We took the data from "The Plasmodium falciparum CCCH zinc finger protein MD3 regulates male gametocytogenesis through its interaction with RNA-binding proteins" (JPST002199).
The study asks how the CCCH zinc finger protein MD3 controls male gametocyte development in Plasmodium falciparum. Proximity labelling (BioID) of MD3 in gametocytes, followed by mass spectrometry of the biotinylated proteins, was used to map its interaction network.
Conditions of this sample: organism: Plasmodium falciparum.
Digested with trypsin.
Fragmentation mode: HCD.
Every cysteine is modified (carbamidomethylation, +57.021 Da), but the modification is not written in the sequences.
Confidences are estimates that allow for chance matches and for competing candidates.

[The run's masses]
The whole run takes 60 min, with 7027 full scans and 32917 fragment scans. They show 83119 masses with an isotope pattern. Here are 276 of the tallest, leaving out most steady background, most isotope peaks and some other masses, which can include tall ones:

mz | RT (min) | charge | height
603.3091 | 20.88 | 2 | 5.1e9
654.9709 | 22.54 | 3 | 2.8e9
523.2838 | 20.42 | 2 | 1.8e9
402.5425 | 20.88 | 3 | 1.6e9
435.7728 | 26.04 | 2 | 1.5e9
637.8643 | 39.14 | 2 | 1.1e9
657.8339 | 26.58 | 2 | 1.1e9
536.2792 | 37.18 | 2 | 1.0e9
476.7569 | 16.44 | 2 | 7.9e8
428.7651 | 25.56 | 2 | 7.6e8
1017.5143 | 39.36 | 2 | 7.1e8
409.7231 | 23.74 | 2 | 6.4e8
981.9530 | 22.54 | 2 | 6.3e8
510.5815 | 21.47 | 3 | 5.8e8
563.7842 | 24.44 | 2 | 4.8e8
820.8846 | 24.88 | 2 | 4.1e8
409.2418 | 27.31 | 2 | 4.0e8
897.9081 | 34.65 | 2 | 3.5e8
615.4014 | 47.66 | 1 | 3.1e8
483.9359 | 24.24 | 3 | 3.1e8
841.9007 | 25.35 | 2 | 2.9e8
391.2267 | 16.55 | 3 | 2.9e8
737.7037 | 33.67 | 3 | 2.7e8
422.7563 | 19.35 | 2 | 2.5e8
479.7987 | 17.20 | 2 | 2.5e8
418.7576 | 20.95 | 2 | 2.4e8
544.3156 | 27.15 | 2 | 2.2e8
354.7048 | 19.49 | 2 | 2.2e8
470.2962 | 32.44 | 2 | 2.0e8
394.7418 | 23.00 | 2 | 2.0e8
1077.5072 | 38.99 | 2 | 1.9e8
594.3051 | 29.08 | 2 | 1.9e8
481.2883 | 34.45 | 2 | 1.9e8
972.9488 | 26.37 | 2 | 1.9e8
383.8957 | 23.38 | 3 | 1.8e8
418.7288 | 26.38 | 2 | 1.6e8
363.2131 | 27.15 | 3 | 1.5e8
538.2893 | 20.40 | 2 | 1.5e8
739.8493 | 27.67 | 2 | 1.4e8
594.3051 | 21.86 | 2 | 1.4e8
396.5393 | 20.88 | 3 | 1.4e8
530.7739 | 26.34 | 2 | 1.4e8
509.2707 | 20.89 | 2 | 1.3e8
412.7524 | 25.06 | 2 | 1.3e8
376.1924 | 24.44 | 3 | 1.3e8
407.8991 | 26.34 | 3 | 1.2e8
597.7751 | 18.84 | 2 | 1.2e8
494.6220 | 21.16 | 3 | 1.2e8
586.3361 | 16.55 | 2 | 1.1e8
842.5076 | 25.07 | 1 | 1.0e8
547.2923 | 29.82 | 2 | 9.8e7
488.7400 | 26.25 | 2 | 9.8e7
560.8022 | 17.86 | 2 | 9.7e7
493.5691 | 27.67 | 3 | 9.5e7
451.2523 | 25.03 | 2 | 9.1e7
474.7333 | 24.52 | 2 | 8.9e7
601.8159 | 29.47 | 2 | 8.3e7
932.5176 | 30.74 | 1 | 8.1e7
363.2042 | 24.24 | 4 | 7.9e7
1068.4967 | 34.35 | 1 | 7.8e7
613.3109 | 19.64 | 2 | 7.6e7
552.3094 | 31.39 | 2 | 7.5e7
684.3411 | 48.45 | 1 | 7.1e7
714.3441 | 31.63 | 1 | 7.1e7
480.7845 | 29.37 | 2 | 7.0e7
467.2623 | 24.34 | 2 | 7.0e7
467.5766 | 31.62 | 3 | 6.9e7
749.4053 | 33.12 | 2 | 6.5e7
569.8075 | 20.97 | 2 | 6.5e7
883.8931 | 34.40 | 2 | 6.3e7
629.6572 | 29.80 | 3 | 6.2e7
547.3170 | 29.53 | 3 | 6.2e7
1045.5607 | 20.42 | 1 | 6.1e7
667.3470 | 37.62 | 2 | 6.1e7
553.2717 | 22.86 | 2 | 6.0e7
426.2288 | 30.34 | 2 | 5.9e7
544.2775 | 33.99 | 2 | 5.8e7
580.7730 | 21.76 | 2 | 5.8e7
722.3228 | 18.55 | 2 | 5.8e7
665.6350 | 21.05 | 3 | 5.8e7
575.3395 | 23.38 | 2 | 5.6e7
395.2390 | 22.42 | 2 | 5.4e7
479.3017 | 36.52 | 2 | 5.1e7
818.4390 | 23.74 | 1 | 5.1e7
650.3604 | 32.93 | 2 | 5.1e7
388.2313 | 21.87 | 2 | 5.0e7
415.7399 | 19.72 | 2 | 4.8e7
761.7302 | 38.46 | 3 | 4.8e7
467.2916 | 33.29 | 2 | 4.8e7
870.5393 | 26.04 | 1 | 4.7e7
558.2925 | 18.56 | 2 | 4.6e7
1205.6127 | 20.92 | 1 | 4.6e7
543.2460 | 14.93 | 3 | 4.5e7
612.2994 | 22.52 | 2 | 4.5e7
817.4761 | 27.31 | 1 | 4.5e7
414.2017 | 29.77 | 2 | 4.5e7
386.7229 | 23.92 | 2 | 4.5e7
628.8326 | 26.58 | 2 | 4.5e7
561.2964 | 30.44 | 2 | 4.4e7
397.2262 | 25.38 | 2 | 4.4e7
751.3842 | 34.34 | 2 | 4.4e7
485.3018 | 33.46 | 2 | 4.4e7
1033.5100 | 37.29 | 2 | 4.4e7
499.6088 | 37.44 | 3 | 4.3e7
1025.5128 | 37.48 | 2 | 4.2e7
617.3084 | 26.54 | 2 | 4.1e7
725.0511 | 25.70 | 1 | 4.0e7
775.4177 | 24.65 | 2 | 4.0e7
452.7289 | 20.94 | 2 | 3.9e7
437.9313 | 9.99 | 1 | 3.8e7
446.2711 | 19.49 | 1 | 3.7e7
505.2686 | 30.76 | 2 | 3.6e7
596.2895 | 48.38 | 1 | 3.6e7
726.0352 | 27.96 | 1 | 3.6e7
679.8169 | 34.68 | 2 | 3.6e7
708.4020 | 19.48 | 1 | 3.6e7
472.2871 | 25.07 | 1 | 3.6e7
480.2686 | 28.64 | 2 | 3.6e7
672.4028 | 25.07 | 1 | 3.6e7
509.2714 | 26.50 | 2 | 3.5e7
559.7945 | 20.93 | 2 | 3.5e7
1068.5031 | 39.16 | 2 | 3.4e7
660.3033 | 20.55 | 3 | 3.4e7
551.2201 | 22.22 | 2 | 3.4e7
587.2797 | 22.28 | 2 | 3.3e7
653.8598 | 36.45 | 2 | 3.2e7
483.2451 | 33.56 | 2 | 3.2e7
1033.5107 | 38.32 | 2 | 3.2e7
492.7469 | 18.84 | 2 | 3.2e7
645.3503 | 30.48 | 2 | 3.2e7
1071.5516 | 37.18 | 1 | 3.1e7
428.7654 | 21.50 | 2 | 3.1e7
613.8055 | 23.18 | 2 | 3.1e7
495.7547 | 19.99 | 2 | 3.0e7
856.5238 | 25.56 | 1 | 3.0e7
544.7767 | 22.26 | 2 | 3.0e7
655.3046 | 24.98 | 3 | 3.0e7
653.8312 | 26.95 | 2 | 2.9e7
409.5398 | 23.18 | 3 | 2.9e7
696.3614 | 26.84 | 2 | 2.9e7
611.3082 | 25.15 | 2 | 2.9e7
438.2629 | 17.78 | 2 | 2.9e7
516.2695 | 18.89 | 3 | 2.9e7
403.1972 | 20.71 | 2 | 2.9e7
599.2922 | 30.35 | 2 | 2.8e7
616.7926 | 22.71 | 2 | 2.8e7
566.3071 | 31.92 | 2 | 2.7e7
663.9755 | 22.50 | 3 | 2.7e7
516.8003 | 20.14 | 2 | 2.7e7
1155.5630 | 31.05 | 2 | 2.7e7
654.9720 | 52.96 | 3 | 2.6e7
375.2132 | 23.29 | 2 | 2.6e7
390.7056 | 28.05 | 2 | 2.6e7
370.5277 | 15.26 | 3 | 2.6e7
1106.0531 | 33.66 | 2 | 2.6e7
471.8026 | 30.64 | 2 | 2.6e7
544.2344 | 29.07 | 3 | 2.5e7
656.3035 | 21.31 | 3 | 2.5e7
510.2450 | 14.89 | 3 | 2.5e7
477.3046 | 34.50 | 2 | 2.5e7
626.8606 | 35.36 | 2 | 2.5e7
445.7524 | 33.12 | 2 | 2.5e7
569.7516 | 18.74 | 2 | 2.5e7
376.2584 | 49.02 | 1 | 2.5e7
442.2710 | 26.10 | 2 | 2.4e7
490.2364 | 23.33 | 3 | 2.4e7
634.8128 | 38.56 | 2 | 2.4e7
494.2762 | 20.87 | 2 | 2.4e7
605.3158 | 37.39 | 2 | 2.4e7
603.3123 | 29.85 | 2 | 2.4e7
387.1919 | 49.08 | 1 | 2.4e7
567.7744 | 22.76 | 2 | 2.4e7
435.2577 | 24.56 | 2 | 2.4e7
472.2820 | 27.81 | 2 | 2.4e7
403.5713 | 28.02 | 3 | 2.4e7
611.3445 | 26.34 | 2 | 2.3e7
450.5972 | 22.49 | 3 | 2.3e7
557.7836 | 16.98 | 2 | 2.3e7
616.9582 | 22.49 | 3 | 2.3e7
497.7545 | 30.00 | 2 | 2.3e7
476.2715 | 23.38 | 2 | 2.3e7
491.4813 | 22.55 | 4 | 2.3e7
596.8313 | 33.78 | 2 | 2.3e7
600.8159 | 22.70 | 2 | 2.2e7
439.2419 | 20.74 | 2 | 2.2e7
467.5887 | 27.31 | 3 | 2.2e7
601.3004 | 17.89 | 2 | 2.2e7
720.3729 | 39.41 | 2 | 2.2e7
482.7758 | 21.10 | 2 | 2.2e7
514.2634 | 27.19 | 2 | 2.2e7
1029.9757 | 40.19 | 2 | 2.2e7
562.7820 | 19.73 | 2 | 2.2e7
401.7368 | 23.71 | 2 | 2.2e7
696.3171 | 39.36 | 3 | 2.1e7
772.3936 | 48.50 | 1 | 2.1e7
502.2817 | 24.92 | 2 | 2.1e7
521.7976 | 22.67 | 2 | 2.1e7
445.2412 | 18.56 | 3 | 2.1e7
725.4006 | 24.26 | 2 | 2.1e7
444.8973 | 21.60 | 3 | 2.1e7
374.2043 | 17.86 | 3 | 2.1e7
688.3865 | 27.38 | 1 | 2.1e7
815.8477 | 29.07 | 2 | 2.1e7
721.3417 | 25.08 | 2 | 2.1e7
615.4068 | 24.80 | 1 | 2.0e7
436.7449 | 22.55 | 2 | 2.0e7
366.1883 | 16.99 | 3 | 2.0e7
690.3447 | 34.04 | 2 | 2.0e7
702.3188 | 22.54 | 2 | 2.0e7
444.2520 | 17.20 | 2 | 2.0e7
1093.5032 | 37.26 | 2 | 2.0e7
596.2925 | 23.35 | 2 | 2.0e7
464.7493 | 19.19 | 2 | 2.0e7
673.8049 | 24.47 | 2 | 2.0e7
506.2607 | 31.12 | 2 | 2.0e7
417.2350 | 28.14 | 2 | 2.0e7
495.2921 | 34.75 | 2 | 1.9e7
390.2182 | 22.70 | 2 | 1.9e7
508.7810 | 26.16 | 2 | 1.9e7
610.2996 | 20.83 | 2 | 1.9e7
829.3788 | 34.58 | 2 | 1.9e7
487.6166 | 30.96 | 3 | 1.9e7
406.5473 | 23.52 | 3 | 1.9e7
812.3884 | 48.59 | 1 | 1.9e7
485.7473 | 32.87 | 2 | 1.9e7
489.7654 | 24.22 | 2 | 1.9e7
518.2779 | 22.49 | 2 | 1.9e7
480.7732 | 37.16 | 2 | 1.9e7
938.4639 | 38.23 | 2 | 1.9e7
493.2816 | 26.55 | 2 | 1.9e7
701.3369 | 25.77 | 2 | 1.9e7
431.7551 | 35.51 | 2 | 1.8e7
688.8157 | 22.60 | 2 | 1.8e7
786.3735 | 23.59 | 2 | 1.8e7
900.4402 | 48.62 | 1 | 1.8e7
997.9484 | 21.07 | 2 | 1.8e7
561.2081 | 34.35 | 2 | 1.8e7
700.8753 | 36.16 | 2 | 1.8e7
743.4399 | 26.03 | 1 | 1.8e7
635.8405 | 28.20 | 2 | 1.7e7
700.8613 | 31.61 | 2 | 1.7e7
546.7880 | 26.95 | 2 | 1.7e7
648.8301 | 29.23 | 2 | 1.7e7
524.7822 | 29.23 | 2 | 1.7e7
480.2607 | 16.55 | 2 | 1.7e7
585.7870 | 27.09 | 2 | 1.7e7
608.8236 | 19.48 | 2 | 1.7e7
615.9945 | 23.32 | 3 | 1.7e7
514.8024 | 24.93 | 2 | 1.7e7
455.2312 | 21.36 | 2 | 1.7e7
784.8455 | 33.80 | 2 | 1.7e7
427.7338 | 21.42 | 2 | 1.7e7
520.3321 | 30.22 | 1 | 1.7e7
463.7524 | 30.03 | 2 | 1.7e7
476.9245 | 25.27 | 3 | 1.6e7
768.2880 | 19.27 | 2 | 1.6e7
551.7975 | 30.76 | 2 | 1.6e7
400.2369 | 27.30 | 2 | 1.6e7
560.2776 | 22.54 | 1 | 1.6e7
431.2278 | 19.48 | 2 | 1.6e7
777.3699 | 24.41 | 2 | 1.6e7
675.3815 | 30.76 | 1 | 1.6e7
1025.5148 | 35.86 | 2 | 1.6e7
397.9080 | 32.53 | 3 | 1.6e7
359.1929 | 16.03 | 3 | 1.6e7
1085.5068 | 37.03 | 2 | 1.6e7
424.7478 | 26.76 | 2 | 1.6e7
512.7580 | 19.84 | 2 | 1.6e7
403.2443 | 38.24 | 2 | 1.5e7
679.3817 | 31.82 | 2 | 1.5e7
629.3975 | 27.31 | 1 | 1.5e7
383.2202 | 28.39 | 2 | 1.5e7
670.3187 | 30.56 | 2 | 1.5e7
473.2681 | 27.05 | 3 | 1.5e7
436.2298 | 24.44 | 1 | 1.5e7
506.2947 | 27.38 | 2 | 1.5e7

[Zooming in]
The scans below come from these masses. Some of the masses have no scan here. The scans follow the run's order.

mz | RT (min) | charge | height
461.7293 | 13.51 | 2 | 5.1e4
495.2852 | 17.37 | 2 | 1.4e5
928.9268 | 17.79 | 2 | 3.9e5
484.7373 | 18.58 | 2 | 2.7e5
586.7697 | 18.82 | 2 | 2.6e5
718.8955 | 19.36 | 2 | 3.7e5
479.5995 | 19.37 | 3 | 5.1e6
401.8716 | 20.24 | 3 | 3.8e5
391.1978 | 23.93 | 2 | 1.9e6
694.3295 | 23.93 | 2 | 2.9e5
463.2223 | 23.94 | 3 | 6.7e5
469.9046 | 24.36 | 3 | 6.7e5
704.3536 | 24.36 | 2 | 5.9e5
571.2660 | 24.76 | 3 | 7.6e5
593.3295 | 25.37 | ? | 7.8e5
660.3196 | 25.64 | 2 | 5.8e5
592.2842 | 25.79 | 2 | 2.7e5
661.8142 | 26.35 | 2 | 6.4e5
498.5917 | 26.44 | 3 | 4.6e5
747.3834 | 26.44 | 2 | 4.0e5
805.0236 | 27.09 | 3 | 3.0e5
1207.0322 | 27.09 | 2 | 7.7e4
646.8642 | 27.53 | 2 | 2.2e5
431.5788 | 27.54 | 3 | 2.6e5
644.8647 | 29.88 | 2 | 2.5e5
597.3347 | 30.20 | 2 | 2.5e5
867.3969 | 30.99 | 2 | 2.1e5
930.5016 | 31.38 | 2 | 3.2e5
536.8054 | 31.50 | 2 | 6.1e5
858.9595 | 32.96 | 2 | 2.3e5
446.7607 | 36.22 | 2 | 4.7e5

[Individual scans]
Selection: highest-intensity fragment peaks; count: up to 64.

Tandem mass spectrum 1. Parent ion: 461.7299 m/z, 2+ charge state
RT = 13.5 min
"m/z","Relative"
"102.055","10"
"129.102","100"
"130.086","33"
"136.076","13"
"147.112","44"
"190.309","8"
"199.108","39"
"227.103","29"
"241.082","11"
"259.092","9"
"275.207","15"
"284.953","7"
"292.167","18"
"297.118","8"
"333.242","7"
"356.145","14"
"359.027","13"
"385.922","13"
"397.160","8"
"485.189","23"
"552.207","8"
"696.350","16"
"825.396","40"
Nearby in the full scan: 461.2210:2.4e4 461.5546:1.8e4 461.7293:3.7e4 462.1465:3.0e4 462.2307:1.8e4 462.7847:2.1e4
Peak labels:
y1 147.112
y2 275.207
y5 696.350
y6 825.396
b2 227.103
b3 356.145
b4 485.189
y1-H2O 129.102
y1-NH3 130.086
a2 199.108
int EE-H2O 241.082
int EE 259.092
int YK 292.167
E immonium 102.055
Y immonium 136.076
Plausible peptides:
- PEEEYKK, probability 0.99

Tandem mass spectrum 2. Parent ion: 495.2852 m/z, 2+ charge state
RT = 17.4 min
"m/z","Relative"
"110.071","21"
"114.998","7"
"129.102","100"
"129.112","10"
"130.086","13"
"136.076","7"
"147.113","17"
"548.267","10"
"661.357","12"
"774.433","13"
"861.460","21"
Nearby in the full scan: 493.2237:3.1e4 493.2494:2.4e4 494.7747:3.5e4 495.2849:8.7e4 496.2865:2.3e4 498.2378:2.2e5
Peak labels:
y1 147.113
y5 548.267
y6 661.357
y7 774.433
y8 861.460
y1-H2O 129.102
y1-NH3 130.086
Plausible peptides:
- KSLLSNAEK, probability 0.99

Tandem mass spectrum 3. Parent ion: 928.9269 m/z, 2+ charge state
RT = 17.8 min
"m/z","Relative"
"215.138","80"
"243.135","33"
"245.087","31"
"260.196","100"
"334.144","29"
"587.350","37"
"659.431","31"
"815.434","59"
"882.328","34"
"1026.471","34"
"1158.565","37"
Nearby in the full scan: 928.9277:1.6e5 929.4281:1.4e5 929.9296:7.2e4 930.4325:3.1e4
Peak labels:
y2 260.196
y5 587.350
y7 815.434
b2 243.135
a2 215.138
Plausible peptides:
- EINNNNDNNNNNNVLK, probability 0.90

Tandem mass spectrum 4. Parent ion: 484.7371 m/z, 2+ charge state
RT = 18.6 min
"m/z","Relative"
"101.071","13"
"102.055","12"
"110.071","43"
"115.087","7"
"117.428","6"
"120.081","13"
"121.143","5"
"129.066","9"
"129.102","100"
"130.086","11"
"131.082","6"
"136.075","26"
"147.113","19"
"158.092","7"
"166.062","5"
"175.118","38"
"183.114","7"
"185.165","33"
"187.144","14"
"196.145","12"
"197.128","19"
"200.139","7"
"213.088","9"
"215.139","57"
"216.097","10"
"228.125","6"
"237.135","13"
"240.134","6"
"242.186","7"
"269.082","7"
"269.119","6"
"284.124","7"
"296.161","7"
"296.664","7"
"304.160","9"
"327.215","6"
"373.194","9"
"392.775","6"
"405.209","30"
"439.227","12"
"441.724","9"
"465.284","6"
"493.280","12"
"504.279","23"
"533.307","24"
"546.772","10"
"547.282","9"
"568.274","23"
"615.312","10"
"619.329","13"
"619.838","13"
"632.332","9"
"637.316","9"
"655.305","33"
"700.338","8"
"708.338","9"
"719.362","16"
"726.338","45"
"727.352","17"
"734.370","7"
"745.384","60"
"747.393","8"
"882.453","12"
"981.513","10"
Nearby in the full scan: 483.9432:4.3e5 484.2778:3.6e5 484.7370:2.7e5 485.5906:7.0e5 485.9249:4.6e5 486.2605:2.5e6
Peak labels:
y1 175.118
y2 304.160
y3 405.209
y4 568.274
y5 655.305
y6 726.338
y1-NH3 158.092
y6-H2O 708.338
b3-H2O 296.161
a1 102.055
a2 215.139
Y immonium 136.075
Plausible peptides:
- ELASYTER, probability 0.99
Probable second peptide in the scan: ITHSPTVSQVTER (3+, m/z 485.59): b4 439.227, y4 504.279, y5 632.332, y6 719.362

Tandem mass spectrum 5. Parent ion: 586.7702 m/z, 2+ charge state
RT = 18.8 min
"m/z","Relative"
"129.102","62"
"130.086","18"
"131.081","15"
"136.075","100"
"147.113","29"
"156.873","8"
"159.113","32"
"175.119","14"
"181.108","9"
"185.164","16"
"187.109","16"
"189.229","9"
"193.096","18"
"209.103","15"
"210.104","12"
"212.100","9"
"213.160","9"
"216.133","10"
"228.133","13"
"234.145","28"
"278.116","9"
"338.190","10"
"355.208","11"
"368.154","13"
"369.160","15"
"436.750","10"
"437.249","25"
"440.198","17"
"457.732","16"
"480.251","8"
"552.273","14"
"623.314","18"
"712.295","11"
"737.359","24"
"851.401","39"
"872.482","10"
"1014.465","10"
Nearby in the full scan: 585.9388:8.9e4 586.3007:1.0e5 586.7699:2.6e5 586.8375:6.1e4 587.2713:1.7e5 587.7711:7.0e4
Peak labels:
y1 175.119
y3 437.249
y4 552.273
y5 623.314
y6 737.359
y7 851.401
y8 1014.465
a2 131.081
Y immonium 136.075
Plausible peptides:
- TGYNNADVYR, probability 0.99

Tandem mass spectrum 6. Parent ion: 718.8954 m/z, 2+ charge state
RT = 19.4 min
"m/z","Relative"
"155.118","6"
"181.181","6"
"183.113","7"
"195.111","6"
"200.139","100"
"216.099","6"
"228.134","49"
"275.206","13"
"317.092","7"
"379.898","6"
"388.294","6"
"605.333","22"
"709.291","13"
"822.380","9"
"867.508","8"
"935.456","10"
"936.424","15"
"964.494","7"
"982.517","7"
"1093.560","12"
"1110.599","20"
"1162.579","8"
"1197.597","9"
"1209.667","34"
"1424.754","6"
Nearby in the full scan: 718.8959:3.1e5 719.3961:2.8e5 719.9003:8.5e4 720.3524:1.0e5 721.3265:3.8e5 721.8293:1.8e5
Peak labels:
y2 275.206
y3 388.294
y7 867.508
y8 982.517
y9 1110.599
y10 1209.667
y10²⁺ 605.333
b2 228.134
b8 936.424
b10 1162.579
y9-NH3 1093.560
a2 200.139
Plausible peptides:
- NIVQDNHDIIKK, probability 0.99

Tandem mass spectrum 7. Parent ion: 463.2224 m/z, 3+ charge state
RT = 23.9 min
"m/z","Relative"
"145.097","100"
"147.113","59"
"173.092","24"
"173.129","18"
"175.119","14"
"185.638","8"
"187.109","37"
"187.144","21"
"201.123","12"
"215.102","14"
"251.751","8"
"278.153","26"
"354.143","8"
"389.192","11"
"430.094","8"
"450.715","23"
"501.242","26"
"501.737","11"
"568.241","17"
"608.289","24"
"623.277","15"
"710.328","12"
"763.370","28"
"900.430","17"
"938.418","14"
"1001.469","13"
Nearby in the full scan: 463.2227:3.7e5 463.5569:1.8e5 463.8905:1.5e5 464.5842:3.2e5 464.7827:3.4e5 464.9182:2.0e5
Peak labels:
y1 147.113
y2 278.153
y6 763.370
y7 900.430
y7²⁺ 450.715
y8 1001.469
y8²⁺ 501.242
y10²⁺ 608.289
b2 173.092
y3-H2O 389.192
a2 145.097
int VT-CO 173.129
int DV-CO 187.109
int VT 201.123
int DV 215.102
int THD 354.143
Plausible peptides:
- TADVTHDLQEMK, probability 0.99

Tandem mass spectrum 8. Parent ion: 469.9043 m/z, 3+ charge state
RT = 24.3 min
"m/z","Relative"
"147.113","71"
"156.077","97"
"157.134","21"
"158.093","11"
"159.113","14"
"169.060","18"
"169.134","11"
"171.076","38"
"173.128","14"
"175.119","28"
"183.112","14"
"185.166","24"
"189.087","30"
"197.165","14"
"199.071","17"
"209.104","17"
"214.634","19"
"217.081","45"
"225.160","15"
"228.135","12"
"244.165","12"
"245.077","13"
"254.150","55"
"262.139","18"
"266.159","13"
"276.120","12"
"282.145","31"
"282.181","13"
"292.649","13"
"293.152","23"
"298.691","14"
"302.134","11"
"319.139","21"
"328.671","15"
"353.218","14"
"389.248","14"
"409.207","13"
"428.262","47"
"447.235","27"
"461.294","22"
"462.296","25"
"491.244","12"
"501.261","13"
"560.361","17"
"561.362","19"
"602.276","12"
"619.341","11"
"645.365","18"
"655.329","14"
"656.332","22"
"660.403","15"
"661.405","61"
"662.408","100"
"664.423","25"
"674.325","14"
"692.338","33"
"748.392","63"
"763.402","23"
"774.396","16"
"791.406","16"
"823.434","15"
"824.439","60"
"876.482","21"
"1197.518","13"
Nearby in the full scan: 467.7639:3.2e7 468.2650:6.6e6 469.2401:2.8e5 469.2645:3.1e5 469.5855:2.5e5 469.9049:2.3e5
Peak labels:
y1 147.113
y2 262.139
y3 409.207
y6 748.392
y7 876.482
b2 217.081
b2-H2O 199.071
b9-H2O²⁺ 491.244
a2 189.087
Plausible peptides:
- TDESVKPIEFDK, probability 0.99

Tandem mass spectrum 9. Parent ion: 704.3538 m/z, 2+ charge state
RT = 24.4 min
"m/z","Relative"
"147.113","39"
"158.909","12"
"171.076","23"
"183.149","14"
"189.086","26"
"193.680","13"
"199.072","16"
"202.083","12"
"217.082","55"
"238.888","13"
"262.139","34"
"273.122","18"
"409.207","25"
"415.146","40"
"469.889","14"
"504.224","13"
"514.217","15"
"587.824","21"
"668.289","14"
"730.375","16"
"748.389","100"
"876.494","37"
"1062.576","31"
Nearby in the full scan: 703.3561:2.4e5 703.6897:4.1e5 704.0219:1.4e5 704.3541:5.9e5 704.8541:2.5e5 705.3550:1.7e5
Same neutral mass as scan 8, at another charge and at about the same time. Recurring here: that scan's b2, y1, y2, y3, y6 and y7.
Peak labels:
y1 147.113
y2 262.139
y3 409.207
y6 748.389
y7 876.494
y9 1062.576
b2 217.082
y6-H2O 730.375
b2-H2O 199.072
b4-H2O 415.146
b5-H2O 514.217
a2 189.086
Plausible peptides:
- TDESVKPIEFDK, probability 0.99

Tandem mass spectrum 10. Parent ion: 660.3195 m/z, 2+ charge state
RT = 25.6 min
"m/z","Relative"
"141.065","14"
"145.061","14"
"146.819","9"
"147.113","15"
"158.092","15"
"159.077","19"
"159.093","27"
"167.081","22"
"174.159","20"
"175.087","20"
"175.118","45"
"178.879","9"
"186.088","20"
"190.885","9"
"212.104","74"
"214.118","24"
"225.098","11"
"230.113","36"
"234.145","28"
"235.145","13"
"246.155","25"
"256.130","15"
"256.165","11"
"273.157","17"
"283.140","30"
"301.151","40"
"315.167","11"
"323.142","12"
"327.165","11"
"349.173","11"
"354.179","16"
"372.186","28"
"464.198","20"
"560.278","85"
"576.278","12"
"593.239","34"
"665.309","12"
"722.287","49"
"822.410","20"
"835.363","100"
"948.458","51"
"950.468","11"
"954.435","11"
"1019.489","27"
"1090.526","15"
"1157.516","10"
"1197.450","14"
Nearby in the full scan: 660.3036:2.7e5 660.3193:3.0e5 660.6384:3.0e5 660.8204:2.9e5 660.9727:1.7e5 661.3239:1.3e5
Peak labels:
y1 147.113
y2 234.145
y3 349.173
y4 464.198
y5 593.239
y6 722.287
y7 835.363
y8 948.458
y9 1019.489
y10 1090.526
b2 159.077
b3 230.113
b4 301.151
b5 372.186
b2-H2O 141.065
b3-H2O 212.104
b4-H2O 283.140
b5-H2O 354.179
a4 273.157
int AAA 214.118
int AAI 256.165
Plausible peptides:
- ASAAAILEEDDSK, probability 0.99

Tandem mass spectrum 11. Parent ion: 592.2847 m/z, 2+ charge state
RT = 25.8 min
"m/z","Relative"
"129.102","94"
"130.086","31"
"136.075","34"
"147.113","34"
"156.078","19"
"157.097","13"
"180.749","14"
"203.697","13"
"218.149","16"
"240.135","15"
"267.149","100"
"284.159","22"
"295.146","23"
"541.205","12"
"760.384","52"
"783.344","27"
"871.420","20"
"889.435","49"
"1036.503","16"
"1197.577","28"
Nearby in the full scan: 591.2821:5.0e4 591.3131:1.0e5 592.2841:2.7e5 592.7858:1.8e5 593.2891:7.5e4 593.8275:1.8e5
Peak labels:
y1 147.113
y2 218.149
y7 760.384
y8 889.435
y9 1036.503
b2 295.146
y1-H2O 129.102
y1-NH3 130.086
y8-H2O 871.420
a2 267.149
Plausible peptides:
- FFEGEENIAK, probability 0.99

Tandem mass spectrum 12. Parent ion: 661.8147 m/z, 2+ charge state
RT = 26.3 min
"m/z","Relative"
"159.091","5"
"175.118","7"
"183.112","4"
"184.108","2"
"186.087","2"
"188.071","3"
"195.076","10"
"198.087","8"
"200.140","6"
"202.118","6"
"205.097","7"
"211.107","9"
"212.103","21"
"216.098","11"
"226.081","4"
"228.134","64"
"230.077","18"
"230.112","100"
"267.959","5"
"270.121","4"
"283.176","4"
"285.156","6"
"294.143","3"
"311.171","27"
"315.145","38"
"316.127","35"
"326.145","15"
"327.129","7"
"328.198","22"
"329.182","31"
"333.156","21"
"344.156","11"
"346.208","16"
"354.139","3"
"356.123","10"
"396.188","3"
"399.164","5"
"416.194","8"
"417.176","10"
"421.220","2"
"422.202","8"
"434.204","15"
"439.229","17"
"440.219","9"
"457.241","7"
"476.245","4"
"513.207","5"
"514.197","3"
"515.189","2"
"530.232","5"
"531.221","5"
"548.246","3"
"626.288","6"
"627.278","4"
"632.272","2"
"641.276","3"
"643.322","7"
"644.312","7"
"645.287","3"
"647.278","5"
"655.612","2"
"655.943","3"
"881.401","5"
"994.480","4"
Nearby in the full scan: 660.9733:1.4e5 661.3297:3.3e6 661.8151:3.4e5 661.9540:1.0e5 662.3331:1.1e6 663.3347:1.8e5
Peak labels:
y7 881.401
y8 994.480
b2 230.077
Plausible peptides:
- DNVINYNDIDK, probability 0.90

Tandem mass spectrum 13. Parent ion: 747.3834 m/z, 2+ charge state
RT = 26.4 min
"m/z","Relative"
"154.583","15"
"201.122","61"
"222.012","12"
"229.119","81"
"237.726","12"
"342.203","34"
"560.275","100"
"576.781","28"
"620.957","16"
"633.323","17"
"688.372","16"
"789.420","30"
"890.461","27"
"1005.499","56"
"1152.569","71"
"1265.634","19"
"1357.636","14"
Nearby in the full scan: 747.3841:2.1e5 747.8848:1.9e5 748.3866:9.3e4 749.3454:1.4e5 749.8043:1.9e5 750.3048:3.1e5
Peak labels:
y5 560.275
y6 688.372
y7 789.420
y8 890.461
y9 1005.499
y10 1152.569
y10²⁺ 576.781
y11 1265.634
y11²⁺ 633.323
b2 229.119
b3 342.203
a2 201.122
Plausible peptides:
- DIIFDTTKPSNSR, probability 0.99

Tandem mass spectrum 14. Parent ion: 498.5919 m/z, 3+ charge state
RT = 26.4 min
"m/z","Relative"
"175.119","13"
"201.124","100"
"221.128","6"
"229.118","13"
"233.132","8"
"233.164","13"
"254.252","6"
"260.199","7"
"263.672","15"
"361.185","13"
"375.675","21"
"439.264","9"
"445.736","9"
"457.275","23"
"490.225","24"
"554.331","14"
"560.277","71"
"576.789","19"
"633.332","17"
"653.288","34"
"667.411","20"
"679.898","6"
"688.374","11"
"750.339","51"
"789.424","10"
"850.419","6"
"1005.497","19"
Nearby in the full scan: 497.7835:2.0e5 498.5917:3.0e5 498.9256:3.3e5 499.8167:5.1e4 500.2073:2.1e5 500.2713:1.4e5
The same neutral mass as scan 13, in a different charge state and at about the same time. The peaks in common include scan 13's b2, y5, y6, y7, y9, y10²⁺ and y11²⁺.
Peak labels:
y1 175.119
y5 560.277
y6 688.374
y7 789.424
y8²⁺ 445.736
y9 1005.497
y10²⁺ 576.789
y11²⁺ 633.332
b2 229.118
a2 201.124
Plausible peptides:
- DIIFDTTKPSNSR, probability 0.99

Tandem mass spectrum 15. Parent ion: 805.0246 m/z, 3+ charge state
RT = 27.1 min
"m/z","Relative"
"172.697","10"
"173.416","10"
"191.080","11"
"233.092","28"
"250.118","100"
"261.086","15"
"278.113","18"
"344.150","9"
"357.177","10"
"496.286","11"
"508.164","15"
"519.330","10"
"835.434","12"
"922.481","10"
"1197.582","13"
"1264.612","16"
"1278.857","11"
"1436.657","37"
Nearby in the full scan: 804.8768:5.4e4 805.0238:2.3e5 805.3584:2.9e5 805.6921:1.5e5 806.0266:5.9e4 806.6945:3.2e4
Peak labels:
y4 519.330
y7 835.434
y8 922.481
y11 1264.612
y13 1436.657
b2 278.113
b4 508.164
b2-NH3 261.086
a2 250.118
int IEN 357.177
Plausible peptides:
- NYDDIENLGDNNNSSNDMLKK, probability 0.90

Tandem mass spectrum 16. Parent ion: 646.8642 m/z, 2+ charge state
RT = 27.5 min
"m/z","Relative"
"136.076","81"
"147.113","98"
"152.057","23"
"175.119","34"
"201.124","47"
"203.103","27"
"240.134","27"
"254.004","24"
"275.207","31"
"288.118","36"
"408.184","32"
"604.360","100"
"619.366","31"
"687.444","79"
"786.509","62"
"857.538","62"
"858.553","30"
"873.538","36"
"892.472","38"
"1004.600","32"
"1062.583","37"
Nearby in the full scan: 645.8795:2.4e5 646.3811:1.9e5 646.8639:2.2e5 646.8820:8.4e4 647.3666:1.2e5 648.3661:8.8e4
Peak labels:
y1 147.113
y2 275.207
y6 687.444
y7 786.509
y8 857.538
y9 1004.600
Plausible peptides:
- SSNFAVLAVEKK, probability 0.95

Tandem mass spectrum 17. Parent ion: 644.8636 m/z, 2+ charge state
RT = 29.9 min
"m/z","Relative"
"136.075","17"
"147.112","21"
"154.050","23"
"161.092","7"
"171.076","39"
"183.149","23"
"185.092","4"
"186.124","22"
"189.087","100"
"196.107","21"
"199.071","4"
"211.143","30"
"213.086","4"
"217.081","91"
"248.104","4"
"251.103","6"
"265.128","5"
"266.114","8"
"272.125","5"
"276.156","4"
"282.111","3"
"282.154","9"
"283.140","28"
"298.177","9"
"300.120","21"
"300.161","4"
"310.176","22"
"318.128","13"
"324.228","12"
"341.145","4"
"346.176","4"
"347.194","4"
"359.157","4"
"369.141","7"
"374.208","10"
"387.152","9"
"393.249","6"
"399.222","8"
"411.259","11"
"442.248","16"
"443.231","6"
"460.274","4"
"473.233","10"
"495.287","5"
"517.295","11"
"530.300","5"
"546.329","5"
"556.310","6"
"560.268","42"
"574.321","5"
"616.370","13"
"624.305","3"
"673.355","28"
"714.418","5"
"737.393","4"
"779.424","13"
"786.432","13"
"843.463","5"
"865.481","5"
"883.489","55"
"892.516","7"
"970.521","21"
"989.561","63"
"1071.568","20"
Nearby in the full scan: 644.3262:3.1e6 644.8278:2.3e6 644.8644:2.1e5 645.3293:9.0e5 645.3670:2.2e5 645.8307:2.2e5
Peak labels:
y1 147.112
y2 276.156
y3 347.194
y4 460.274
y5 517.295
y6 616.370
y7 779.424
y8 892.516
y9 989.561
y9²⁺ 495.287
b6 673.355
b3-H2O 282.154
b3-NH3 283.140
int PLY 374.208
Y immonium 136.075
Plausible peptides:
- NGKPLYVGLAEK, probability 0.99

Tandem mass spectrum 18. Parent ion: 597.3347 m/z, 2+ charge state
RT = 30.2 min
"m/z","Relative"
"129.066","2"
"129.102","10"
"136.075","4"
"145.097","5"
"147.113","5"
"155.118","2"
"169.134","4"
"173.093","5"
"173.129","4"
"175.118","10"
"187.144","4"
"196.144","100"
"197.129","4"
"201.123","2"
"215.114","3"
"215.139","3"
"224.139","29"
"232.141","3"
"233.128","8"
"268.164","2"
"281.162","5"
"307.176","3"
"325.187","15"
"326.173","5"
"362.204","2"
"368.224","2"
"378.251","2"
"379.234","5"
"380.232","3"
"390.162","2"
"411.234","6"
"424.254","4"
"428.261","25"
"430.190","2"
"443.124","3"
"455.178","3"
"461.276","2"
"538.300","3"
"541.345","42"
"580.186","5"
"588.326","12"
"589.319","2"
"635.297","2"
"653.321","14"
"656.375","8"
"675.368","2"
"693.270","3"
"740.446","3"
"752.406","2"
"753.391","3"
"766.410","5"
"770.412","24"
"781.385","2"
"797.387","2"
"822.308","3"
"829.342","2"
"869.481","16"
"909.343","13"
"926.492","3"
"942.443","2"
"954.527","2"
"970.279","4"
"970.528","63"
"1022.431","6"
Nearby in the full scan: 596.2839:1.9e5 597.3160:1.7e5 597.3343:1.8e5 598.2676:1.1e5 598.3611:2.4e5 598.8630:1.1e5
Peak labels: -
Plausible peptides: unassigned

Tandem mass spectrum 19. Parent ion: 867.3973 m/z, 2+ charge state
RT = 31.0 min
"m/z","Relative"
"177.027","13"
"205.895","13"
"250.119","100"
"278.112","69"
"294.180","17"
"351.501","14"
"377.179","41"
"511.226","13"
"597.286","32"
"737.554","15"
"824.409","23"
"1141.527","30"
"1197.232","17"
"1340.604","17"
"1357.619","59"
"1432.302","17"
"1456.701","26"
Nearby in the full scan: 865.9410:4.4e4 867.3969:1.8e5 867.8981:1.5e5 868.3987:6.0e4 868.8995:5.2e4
Peak labels:
y2 294.180
y5 597.286
y7 824.409
y10 1141.527
y12 1357.619
y13 1456.701
b2 278.112
b3 377.179
y12-NH3 1340.604
a2 250.119
Plausible peptides:
- NYVSETTDNISSEFK, probability 0.90

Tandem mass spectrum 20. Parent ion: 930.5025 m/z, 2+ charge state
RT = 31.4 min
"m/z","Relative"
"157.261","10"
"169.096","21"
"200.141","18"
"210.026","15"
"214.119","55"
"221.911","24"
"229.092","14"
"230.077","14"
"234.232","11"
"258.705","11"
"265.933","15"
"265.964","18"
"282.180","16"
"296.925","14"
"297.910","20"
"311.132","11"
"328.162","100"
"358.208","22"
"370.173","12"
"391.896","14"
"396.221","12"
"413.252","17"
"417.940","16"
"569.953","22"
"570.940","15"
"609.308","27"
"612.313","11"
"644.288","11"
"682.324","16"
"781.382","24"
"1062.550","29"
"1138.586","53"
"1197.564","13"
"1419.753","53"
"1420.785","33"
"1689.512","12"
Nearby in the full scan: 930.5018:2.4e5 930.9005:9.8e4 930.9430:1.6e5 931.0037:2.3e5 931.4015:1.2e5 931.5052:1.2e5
Peak labels:
y3 358.208
y10 1138.586
y13 1419.753
b2 214.119
b3 328.162
b10 1062.550
b3-NH3 311.132
int PA 169.096
int NN 229.092
int IPA 282.180
int NIPA 396.221
Plausible peptides:
- VNNIPAIPNENINVPNK, probability 0.90

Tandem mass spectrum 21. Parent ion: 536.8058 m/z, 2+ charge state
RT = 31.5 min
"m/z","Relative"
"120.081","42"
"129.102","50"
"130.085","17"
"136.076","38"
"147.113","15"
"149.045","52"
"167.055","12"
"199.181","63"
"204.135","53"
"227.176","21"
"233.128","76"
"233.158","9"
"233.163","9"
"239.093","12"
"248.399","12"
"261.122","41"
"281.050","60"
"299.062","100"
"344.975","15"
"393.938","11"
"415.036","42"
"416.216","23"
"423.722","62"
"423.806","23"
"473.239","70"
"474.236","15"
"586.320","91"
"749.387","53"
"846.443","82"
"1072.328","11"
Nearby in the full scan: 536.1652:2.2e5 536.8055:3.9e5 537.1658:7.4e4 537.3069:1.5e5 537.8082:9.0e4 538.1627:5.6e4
Peak labels:
y1 147.113
y2 204.135
y4 416.216
y5 473.239
y6 586.320
y7 749.387
y8 846.443
y8²⁺ 423.722
b2 227.176
y1-H2O 129.102
y1-NH3 130.085
a2 199.181
int PY-CO 233.128
int PY 261.122
Y immonium 136.076
Plausible peptides:
- ILPYLGPDGK, probability 0.99

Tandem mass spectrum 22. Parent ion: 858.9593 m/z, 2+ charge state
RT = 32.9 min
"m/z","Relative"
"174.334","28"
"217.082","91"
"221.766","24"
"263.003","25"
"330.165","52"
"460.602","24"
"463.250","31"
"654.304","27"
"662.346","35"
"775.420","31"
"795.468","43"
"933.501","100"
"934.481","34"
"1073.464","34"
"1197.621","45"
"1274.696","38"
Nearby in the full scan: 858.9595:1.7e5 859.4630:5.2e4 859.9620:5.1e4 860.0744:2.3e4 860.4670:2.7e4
Peak labels:
y5 463.250
y7 662.346
y10 933.501
b2 217.082
b3 330.165
b6-NH3 654.304
Plausible peptides:
- SELINNLGTIAQSGTAK, probability 0.90

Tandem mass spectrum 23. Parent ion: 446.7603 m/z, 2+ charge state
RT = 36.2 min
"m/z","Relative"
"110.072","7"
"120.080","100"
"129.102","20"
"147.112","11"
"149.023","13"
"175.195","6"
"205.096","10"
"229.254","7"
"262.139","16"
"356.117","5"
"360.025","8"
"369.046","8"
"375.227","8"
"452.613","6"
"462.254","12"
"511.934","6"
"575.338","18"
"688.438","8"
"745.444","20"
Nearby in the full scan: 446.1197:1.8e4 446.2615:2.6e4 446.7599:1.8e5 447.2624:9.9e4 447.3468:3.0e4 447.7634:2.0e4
Peak labels:
y1 147.112
y2 262.139
y3 375.227
y4 462.254
y5 575.338
y7 745.444
b2 205.096
y1-H2O 129.102
F immonium 120.080
Plausible peptides:
- FGILSLDK, probability 0.99

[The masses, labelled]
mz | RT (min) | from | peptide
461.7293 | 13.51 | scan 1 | PEEEYKK
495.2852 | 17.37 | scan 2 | KSLLSNAEK
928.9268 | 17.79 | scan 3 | EINNNNDNNNNNNVLK
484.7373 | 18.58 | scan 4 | ELASYTER
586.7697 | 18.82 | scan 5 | TGYNNADVYR
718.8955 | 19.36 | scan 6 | NIVQDNHDIIKK
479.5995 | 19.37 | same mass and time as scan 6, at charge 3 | NIVQDNHDIIKK
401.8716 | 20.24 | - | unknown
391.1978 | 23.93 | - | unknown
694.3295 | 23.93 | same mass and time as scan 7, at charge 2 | TADVTHDLQEMK
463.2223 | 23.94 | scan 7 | TADVTHDLQEMK
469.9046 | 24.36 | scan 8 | TDESVKPIEFDK
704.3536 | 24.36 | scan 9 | TDESVKPIEFDK
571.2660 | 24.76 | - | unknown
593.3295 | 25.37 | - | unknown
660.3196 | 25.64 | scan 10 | ASAAAILEEDDSK
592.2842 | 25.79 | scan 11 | FFEGEENIAK
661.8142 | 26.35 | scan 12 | DNVINYNDIDK
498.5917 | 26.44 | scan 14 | DIIFDTTKPSNSR
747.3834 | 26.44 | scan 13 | DIIFDTTKPSNSR
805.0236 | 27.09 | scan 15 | NYDDIENLGDNNNSSNDMLKK
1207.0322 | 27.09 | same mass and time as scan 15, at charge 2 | NYDDIENLGDNNNSSNDMLKK
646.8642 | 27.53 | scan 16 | SSNFAVLAVEKK
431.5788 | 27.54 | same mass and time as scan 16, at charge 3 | SSNFAVLAVEKK
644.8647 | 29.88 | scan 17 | NGKPLYVGLAEK
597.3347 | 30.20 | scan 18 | unknown
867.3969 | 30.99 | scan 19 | NYVSETTDNISSEFK
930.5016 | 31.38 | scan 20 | VNNIPAIPNENINVPNK
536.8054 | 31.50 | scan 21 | ILPYLGPDGK
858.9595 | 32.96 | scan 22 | SELINNLGTIAQSGTAK
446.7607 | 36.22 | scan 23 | FGILSLDK